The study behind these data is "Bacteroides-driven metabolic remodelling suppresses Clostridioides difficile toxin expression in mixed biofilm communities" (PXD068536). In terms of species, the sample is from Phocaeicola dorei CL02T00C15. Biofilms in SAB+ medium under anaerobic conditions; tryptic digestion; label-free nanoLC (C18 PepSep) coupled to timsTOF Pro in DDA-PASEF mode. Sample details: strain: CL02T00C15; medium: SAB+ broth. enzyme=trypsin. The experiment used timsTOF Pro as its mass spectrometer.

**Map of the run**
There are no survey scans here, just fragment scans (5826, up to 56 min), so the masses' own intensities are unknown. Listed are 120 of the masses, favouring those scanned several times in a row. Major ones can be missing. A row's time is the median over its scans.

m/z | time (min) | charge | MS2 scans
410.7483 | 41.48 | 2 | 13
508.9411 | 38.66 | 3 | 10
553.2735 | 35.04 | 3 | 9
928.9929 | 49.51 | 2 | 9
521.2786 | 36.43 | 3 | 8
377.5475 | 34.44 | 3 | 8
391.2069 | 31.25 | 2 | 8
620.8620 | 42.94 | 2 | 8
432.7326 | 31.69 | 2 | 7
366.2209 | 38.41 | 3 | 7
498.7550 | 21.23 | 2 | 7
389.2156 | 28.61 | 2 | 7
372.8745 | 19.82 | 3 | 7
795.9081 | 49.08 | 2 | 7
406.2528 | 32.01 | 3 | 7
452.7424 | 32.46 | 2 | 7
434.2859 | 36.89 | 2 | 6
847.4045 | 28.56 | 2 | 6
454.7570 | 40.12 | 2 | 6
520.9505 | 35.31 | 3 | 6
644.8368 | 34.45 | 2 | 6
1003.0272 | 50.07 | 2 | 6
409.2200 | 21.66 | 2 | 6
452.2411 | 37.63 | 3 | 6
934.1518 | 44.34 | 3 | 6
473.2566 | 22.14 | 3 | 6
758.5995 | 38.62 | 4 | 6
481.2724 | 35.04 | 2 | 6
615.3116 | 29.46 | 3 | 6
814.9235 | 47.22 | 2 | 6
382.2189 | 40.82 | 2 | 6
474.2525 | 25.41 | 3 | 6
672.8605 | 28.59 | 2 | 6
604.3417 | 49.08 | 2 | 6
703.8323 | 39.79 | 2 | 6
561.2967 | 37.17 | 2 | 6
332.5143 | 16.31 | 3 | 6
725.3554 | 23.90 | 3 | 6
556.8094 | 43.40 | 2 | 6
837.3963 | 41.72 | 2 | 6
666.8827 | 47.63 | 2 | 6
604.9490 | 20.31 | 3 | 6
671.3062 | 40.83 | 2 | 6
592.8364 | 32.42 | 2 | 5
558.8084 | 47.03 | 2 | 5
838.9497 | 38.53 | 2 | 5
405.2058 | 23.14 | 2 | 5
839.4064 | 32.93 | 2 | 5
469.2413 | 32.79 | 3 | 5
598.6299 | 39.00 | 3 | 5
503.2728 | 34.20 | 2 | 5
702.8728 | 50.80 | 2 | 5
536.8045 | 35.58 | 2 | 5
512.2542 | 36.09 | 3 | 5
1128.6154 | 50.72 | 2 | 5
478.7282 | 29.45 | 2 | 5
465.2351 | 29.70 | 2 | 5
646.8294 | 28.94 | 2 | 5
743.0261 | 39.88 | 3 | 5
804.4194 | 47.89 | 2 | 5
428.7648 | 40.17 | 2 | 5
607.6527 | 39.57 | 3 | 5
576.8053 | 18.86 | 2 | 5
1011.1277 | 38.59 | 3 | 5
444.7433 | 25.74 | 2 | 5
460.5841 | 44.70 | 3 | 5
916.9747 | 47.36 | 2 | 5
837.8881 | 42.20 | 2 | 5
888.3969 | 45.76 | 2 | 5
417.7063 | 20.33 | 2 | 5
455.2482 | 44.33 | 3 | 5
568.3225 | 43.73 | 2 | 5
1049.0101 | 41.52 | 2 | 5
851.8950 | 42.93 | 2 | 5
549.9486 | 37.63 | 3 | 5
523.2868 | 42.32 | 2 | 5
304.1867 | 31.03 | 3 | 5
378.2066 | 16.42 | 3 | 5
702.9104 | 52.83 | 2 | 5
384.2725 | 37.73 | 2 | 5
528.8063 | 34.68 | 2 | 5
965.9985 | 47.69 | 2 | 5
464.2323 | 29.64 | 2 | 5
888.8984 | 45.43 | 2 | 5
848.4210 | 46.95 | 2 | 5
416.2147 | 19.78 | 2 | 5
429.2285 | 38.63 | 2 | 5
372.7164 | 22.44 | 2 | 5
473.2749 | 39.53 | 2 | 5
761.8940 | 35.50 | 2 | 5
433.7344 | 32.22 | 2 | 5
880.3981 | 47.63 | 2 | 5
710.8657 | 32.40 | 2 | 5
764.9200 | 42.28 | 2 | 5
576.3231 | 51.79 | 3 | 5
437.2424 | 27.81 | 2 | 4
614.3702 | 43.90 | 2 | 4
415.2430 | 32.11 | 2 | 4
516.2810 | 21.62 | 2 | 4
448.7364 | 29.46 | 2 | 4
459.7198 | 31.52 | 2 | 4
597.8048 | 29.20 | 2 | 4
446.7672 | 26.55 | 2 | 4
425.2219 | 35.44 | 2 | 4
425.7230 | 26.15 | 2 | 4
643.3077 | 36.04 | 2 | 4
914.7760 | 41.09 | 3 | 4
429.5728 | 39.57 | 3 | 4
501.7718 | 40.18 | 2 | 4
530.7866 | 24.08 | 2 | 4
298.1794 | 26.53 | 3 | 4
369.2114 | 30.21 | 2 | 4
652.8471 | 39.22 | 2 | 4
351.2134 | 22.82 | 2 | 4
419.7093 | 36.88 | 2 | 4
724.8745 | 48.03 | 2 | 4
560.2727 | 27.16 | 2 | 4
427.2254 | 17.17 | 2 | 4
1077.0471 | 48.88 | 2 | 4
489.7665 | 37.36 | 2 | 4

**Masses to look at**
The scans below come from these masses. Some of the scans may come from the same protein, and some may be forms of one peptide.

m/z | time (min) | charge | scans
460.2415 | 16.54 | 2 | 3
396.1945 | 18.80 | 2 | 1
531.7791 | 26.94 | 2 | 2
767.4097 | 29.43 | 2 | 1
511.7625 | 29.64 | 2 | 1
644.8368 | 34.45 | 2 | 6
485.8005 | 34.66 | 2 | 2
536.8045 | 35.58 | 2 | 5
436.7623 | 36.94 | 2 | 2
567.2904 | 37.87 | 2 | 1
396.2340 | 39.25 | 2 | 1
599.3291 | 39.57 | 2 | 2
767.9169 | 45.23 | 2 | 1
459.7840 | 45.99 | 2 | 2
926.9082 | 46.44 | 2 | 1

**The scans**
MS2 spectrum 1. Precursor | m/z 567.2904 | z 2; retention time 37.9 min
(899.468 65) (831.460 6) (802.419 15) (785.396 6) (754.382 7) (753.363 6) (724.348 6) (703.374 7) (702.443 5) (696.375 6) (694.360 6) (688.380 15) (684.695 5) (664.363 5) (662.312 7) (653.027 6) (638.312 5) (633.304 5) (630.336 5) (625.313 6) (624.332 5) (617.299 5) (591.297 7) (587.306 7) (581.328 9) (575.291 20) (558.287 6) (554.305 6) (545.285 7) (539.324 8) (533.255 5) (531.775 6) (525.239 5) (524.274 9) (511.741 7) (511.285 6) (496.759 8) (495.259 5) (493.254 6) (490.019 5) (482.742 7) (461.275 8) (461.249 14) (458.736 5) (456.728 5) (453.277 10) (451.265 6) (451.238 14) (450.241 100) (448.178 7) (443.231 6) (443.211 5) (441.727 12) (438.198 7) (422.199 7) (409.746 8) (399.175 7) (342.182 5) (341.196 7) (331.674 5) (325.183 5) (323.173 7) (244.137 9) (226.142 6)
Annotation:
- y3, 461.249
- y4, 575.291
- y5, 688.380
- y6, 802.419
- y7, 899.468
- y7^2, 450.241
- y8^2, 531.775
- y6-NH3, 785.396
- y7-NH3^2, 441.727
- p-H2O^2, 558.287
- int PNLNWQ, 753.363
Proposed sequence: AYPNLNWQK
Probability correct: 99%
Source protein: Flavodoxin (F2Z07_08620, A0A4V2WXH0)

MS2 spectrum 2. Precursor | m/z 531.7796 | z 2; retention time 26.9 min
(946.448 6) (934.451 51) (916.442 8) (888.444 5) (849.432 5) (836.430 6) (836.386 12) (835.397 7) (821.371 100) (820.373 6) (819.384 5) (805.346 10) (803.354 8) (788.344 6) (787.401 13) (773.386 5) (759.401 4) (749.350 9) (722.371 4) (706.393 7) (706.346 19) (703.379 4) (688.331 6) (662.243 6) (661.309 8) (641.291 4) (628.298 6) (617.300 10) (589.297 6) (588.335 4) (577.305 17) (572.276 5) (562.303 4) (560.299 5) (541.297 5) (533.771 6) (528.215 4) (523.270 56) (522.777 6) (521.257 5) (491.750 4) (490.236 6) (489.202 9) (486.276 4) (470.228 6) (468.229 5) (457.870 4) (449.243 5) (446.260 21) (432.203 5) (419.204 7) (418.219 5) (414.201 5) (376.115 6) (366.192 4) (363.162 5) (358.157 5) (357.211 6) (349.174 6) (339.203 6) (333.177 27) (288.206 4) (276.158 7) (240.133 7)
Annotation:
- y2, 276.158
- y3, 333.177
- y4, 446.260
- y5, 577.305
- y6, 706.346
- y7, 821.371
- y8, 934.451
- b3, 357.211
- b5, 617.300
- b7, 787.401
- b8, 916.442
- y6-H2O, 688.331
- y7-H2O, 803.354
- b3-H2O, 339.203
- a5, 589.297
- a7, 759.401
- a8, 888.444
- p-H2O^2, 522.777
- p-NH3^2, 523.270
- int DEM, 376.115
- int IDEM, 489.202
Proposed sequence: KIDEMLGEK
Probability correct: 99%
Source protein: TlpA family protein disulfide reductase (F2Y51_03190, A0A4Q5HTY2)

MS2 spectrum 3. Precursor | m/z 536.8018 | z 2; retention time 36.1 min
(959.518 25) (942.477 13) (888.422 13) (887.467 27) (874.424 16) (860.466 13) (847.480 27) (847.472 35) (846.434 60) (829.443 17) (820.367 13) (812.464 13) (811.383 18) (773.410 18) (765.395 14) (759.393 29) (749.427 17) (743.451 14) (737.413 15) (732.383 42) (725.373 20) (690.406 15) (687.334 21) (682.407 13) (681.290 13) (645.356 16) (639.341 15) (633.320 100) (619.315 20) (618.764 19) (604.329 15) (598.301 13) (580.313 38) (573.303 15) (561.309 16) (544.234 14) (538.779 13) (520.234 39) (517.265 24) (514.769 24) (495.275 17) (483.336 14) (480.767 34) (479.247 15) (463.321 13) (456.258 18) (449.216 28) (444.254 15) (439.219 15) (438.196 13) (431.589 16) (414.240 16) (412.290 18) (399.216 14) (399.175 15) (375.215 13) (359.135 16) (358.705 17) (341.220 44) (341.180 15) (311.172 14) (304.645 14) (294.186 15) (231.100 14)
Annotation:
- y5, 520.234
- y6, 633.320
- y7, 732.383
- y8, 846.434
- y9, 959.518
- b3, 341.220
- b8, 812.464
- y9-NH3, 942.477
Proposed sequence: IINVLGSDNK
Probability correct: 99%
Source protein: Class II fructose-1,6-bisphosphate aldolase (CE91St7_19430, A0A076IW67)

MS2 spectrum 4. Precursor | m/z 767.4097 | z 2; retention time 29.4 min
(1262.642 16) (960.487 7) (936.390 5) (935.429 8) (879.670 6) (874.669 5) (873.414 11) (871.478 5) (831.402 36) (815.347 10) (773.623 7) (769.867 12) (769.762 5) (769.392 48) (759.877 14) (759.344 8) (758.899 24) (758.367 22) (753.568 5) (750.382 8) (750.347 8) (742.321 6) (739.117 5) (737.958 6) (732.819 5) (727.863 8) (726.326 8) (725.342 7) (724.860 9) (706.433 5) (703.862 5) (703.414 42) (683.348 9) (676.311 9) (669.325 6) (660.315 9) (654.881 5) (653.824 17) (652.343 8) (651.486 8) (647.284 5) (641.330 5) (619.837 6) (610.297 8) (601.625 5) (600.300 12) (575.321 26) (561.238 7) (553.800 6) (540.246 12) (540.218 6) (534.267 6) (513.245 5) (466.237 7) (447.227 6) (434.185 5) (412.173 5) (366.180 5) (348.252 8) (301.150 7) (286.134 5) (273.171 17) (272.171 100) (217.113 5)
Annotation:
- y2, 272.171
- y4, 534.267
- y7, 831.402
- y11^2, 653.824
- b5, 575.321
- b6, 703.414
- b11, 1262.642
- p-NH3^2, 758.899
- int VFAE, 447.227
Proposed sequence: KVFAEKPAEFDPR
Probability correct: 90%
Source protein: Class II fructose-1,6-bisphosphate aldolase (CE91St7_19430, A0A076IW67)

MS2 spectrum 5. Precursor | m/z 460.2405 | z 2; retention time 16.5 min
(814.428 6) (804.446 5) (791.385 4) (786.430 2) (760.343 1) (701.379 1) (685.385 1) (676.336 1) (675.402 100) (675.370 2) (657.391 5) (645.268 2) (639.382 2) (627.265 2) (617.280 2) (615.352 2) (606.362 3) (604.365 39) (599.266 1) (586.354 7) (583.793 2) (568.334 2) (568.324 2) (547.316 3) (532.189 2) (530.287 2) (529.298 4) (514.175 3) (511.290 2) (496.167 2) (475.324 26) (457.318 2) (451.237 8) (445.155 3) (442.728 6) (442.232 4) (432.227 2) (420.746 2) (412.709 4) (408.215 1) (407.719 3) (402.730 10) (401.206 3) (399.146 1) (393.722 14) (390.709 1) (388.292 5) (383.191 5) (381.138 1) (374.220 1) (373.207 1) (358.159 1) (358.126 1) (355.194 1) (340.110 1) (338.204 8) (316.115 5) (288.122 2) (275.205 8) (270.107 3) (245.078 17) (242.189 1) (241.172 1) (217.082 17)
Annotation:
- y2, 275.205
- y3, 388.292
- y4, 475.324
- y5, 604.365
- y6, 675.402
- y6^2, 338.204
- y7, 804.446
- y7^2, 402.730
- b2, 245.078
- b3, 316.115
- b4, 445.155
- b5, 532.189
- b6, 645.268
- y4-H2O, 457.318
- y5-H2O, 586.354
- y6-H2O, 657.391
- y7-H2O, 786.430
- y7-H2O^2, 393.722
- b5-H2O, 514.175
- b6-H2O, 627.265
- a2, 217.082
- a3, 288.122
- a6, 617.280
- p-H2O^2, 451.237
- int AESL, 401.206
Proposed sequence: DEAESLKK
Probability correct: 99%
Source protein: Large ribosomal subunit protein bL12 (rplL, A0A076IUH2)

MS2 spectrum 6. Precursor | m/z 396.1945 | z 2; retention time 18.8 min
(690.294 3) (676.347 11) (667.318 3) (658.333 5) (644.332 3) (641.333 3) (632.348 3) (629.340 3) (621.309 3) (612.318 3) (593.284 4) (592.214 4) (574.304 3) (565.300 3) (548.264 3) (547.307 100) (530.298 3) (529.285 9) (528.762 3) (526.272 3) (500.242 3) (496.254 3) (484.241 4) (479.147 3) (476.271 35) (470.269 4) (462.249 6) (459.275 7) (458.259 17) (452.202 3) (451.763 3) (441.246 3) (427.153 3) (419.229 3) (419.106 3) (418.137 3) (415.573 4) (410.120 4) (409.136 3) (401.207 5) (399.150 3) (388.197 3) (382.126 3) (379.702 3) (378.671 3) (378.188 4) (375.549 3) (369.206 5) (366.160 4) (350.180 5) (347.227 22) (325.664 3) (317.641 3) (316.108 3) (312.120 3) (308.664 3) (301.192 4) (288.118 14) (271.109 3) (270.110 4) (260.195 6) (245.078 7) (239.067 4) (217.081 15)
Against scan 5, this peptide measures about 128.09 Da lighter. Shared peaks include scan 5's b2. Shifted by that mass: scan 5's y3 to 260.195 (y2 here), y4 to 347.227 (y3 here), y5 to 476.271 (y4 here), y6 to 547.307 (y5 here), y7 to 676.347 (y6 here).
Annotation:
- y2, 260.195
- y3, 347.227
- y4, 476.271
- y5, 547.307
- y6, 676.347
- b2, 245.078
- y4-H2O, 458.259
- y6-H2O, 658.333
- a2, 217.081
- a3, 288.118
Proposed sequence: DEAESLK
Probability correct: 99%
Source protein: Large ribosomal subunit protein bL12 (rplL, A0A076IUH2)

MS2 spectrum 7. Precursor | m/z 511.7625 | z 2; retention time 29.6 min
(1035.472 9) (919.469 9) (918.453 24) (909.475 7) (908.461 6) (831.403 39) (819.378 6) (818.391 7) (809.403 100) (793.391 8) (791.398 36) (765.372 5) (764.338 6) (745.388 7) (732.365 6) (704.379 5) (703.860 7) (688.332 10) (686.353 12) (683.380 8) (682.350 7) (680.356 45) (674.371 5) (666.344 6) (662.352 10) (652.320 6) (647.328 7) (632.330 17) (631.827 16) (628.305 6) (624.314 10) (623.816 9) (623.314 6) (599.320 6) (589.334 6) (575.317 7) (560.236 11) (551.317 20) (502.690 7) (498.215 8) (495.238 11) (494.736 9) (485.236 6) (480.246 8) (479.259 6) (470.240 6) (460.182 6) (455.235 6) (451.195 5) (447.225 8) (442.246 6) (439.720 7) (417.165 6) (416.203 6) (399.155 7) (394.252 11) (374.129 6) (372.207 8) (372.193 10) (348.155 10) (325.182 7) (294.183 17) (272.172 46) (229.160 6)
Annotation:
- y2, 294.183
- y5, 551.317
- y6, 680.356
- y7, 809.403
- y8, 908.461
- y6-H2O, 662.352
- y7-H2O, 791.398
Proposed sequence: NVEEGTVFK
Probability correct: 99%
Source protein: Rubrerythrin (CE91St7_13180, A0A076INJ7)

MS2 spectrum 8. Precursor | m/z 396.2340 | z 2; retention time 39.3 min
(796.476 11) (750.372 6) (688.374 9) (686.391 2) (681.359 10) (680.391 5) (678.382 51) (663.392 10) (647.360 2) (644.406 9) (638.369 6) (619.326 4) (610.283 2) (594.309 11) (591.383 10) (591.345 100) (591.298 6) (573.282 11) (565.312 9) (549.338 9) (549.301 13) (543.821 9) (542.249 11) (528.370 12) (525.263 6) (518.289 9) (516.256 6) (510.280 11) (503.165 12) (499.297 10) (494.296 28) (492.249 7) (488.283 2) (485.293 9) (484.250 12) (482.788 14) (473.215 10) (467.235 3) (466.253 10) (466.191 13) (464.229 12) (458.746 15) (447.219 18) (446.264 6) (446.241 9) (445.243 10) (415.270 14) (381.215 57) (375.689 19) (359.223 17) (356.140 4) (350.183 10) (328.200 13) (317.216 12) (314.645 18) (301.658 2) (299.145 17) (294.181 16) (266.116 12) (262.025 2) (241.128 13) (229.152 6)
Annotation:
- y2, 294.181
- y3, 381.215
- y4, 494.296
- y5, 591.345
- y6, 678.382
- int PLSF, 445.243
Proposed sequence: LSPLSFK
Probability correct: 90%
Source protein: Dipeptidase (FSA04_18900, A0A5C6KZG4)

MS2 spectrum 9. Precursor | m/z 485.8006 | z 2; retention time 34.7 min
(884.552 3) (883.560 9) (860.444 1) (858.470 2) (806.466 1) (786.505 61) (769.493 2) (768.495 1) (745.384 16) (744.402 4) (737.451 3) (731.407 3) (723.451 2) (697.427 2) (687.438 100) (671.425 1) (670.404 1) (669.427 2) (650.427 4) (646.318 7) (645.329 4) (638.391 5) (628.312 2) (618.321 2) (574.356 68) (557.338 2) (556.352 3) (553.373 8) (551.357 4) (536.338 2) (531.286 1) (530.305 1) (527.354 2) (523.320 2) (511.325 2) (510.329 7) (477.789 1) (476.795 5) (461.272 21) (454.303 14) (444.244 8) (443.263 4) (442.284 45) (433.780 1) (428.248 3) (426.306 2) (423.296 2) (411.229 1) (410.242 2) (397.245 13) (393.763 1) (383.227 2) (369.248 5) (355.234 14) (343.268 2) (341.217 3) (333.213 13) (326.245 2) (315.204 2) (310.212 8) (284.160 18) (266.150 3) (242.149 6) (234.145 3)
Annotation:
- y2, 234.145
- y3, 333.213
- y4, 461.272
- y5, 574.356
- y6, 687.438
- y7, 786.505
- y8, 883.560
- y8^2, 442.284
- b3, 284.160
- b4, 397.245
- b5, 510.329
- b6, 638.391
- b7, 737.451
- y3-H2O, 315.204
- y4-H2O, 443.263
- y4-NH3, 444.244
- y6-H2O, 669.427
- y7-H2O, 768.495
- b3-H2O, 266.150
- a4, 369.248
- p-H2O^2, 476.795
- int LQ, 242.149
- int PVI, 310.212
- int VIL, 326.245
- int LQV, 341.217
- int ILQ, 355.234
- int PVIL, 423.296
- int LQVS, 428.248
- int VILQ, 454.303
- int PVILQ, 551.357
- int PVILQV, 650.427
Proposed sequence: SPVILQVSK
Probability correct: 99%
Source protein: Class II fructose-1,6-bisphosphate aldolase (CE91St7_19430, A0A076IW67)

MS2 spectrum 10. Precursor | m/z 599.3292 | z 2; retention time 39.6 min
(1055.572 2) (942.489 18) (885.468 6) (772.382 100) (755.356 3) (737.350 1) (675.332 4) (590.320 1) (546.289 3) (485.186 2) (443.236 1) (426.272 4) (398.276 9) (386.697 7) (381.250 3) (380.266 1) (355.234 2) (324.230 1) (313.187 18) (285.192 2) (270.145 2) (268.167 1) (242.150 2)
Annotation:
- y4, 546.289
- y5, 675.332
- y6, 772.382
- y6^2, 386.697
- y7, 885.468
- y7^2, 443.236
- y8, 942.489
- y9, 1055.572
- b4, 313.187
- b5, 426.272
- y6-NH3, 755.356
- a4, 285.192
- a5, 398.276
- p-H2O^2, 590.320
- int AIG, 242.150
- int GIP, 268.167
- int AIGI, 355.234
- int IGIP, 381.250
- int PEEE, 485.186
Proposed sequence: AAIGIPEEELR
Probability correct: 99%
Source protein: Class II fructose-1,6-bisphosphate aldolase (CE91St7_19430, A0A076IW67)

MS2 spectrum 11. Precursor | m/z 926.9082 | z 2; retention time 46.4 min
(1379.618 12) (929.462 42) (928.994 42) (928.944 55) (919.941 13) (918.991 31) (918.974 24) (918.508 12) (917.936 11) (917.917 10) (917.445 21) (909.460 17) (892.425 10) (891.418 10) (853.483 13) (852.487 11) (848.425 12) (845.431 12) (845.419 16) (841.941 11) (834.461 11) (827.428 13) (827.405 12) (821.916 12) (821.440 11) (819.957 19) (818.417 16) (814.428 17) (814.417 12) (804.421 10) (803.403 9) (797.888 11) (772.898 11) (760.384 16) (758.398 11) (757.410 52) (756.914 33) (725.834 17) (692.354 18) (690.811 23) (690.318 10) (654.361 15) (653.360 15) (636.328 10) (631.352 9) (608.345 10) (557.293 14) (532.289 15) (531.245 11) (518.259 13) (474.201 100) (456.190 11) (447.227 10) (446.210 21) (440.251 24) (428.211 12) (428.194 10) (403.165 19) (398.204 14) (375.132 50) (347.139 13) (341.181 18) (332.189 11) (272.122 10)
Annotation:
- y3, 332.189
- y4, 447.227
- y5, 518.259
- y6, 631.352
- y7, 760.384
- y8, 891.418
- y8^2, 446.210
- y12, 1379.618
- y12^2, 690.318
- y13^2, 725.834
- b3, 272.122
- b4, 403.165
- b5, 474.201
- b5-H2O, 456.190
- p-H2O^2, 917.917
- int GDMA, 375.132
- y8 iso1, 892.425
Proposed sequence: VGDMAPDFEMELADGQK
Probability correct: 99%
Source protein: TlpA family protein disulfide reductase (F2Y51_03190, A0A4Q5HTY2)

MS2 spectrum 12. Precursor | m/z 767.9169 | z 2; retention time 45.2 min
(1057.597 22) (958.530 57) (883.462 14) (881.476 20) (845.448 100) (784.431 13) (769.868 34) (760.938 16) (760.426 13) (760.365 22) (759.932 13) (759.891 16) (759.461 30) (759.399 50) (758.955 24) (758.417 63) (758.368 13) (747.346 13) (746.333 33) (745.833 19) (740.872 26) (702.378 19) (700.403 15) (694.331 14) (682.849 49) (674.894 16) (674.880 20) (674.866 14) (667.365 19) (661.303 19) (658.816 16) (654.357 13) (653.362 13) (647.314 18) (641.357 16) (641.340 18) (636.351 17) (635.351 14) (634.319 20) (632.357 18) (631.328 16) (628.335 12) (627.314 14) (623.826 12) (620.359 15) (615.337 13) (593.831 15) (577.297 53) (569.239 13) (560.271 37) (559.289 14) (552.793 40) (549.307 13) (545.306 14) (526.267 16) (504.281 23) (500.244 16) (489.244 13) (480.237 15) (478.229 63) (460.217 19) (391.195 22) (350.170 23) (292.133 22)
Annotation:
- y7, 758.417
- y8, 845.448
- y9, 958.530
- y10, 1057.597
- y12^2, 674.866
- b3, 350.170
- b4, 478.229
- b5, 577.297
- b4-H2O, 460.217
- b5-H2O, 559.289
- b5-NH3, 560.271
- a5, 549.307
- p-NH3^2, 759.399
- int VYQ, 391.195
- int YQVI, 504.281
Proposed sequence: SVYQVISGGNELIR
Probability correct: 90%
Source protein: Energy-dependent translational throttle protein EttA (ettA, A0A5C6KLW0)

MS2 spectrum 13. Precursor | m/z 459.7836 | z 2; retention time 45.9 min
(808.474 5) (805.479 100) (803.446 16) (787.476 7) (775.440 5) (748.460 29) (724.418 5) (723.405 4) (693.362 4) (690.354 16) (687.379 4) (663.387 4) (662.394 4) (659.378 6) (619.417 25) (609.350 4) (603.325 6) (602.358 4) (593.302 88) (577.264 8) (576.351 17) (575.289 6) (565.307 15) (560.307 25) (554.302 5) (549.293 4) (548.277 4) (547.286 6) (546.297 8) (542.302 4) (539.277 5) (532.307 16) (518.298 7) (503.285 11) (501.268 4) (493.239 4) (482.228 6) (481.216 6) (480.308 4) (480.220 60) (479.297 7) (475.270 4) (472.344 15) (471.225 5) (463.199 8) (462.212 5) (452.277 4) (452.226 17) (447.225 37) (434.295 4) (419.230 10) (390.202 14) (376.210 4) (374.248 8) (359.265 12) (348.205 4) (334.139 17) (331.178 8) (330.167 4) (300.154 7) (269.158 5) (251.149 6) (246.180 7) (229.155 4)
Annotation:
- y2, 246.180
- y3, 359.265
- y4, 472.344
- y5, 619.417
- y6, 748.460
- y7, 805.479
- b3, 300.154
- b4, 447.225
- b5, 560.307
- y2-NH3, 229.155
- y7-H2O, 787.476
- b5-H2O, 542.302
- a4, 419.230
- int GEF, 334.139
- int EFL, 390.202
- int EFLI, 503.285
Proposed sequence: LGEFLIVK
Probability correct: 99%
Source protein: Dipeptidase (FSA04_18900, A0A5C6KZG4)

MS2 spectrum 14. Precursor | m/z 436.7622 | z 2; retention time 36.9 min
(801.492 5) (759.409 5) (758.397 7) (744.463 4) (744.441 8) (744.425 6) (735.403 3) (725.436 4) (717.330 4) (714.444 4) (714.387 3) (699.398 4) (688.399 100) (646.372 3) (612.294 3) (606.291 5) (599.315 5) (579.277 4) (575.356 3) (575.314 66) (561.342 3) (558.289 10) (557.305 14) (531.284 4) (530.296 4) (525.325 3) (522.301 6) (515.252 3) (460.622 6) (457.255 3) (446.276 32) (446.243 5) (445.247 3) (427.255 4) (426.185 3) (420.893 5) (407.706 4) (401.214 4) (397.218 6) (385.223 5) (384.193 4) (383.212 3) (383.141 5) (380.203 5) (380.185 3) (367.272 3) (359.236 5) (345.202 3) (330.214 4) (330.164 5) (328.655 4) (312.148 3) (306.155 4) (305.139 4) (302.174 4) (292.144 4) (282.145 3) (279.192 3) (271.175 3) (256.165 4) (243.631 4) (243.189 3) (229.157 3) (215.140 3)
Annotation:
- y3, 359.236
- y4, 446.276
- y5, 575.314
- y6, 688.399
- y7, 801.492
- b4, 427.255
- y5-H2O, 557.305
- y5-NH3, 558.289
- int LES, 330.164
Proposed sequence: ALLESIAR
Probability correct: 98%
Source protein: Enoyl-[acyl-carrier-protein] reductase [NADH] (CE91St7_23240, A0A076ISS5)

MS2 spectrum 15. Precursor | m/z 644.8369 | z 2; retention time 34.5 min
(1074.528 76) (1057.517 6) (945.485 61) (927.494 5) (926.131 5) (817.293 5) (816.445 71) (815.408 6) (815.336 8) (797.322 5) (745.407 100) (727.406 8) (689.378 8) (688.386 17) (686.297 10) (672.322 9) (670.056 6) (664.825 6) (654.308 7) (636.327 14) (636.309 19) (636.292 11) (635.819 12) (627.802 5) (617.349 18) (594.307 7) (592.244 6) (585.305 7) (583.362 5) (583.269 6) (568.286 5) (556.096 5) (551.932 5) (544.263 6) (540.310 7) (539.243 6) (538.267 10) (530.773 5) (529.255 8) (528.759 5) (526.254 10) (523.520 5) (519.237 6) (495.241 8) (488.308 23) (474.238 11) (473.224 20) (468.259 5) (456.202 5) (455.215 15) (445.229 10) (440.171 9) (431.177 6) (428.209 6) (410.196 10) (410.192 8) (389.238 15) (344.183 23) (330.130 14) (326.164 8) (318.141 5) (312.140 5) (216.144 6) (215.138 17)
Annotation:
- y3, 389.238
- y4, 488.308
- y5, 617.349
- y6, 688.386
- y7, 745.407
- y8, 816.445
- y9, 945.485
- y10, 1074.528
- y11^2, 594.307
- b2, 215.138
- b3, 344.183
- b4, 473.224
- b5, 544.263
- b7, 672.322
- y7-H2O, 727.406
- y10-NH3, 1057.517
- y10-H2O^2, 528.759
- y10-NH3^2, 529.255
- y11-H2O^2, 585.305
- b4-H2O, 455.215
- b5-H2O, 526.254
- b6-H2O, 583.269
- b7-H2O, 654.308
- a4, 445.229
- p-H2O^2, 635.819
- p-NH3^2, 636.327
- int EEA, 330.130
Proposed sequence: TLEEAGAEVELK
Probability correct: 99%
Source protein: Large ribosomal subunit protein bL12 (rplL, A0A076IUH2)

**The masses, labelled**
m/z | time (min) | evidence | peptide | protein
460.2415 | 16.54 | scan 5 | DEAESLKK | rplL
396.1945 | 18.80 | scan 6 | DEAESLK | rplL
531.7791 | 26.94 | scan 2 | KIDEMLGEK | TlpA family protein disulfide reductase (A0A4Q5HTY2)
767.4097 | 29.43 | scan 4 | KVFAEKPAEFDPR | Class II fructose-1,6-bisphosphate aldolase (A0A076IW67)
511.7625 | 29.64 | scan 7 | NVEEGTVFK | Rubrerythrin (A0A076INJ7)
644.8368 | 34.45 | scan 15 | TLEEAGAEVELK | rplL
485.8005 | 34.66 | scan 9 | SPVILQVSK | Class II fructose-1,6-bisphosphate aldolase (A0A076IW67)
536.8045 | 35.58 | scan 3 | IINVLGSDNK | Class II fructose-1,6-bisphosphate aldolase (A0A076IW67)
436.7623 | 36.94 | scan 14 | ALLESIAR | Enoyl-[acyl-carrier-protein] reductase [NADH] (A0A076ISS5)
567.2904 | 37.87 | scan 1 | AYPNLNWQK | Flavodoxin (A0A4V2WXH0)
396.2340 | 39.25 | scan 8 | LSPLSFK | Dipeptidase (A0A5C6KZG4)
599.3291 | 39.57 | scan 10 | AAIGIPEEELR | Class II fructose-1,6-bisphosphate aldolase (A0A076IW67)
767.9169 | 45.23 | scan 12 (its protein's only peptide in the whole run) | SVYQVISGGNELIR | ettA (rests on one peptide)
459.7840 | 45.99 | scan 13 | LGEFLIVK | Dipeptidase (A0A5C6KZG4)
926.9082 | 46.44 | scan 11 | VGDMAPDFEMELADGQK | TlpA family protein disulfide reductase (A0A4Q5HTY2)

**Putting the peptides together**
- Scans 2 and 11: 2 peptides of TlpA family protein disulfide reductase (F2Y51_03190, A0A4Q5HTY2). These scans cover residues 36-52 and 172-180 of its 180 residues.
- Scans 3, 4, 9 and 10: 4 peptides of Class II fructose-1,6-bisphosphate aldolase (CE91St7_19430, A0A076IW67). These scans cover residues 49-57, 256-266, 292-304 and 322-331 of its 334 residues.
- Scans 5, 6 and 15: 3 peptides of Large ribosomal subunit protein bL12 (rplL, A0A076IUH2). These scans cover residues 105-124 of its 124 residues.
- Scans 8 and 13: 2 peptides of Dipeptidase (FSA04_18900, A0A5C6KZG4). These scans cover residues 328-334 and 489-496 of its 546 residues.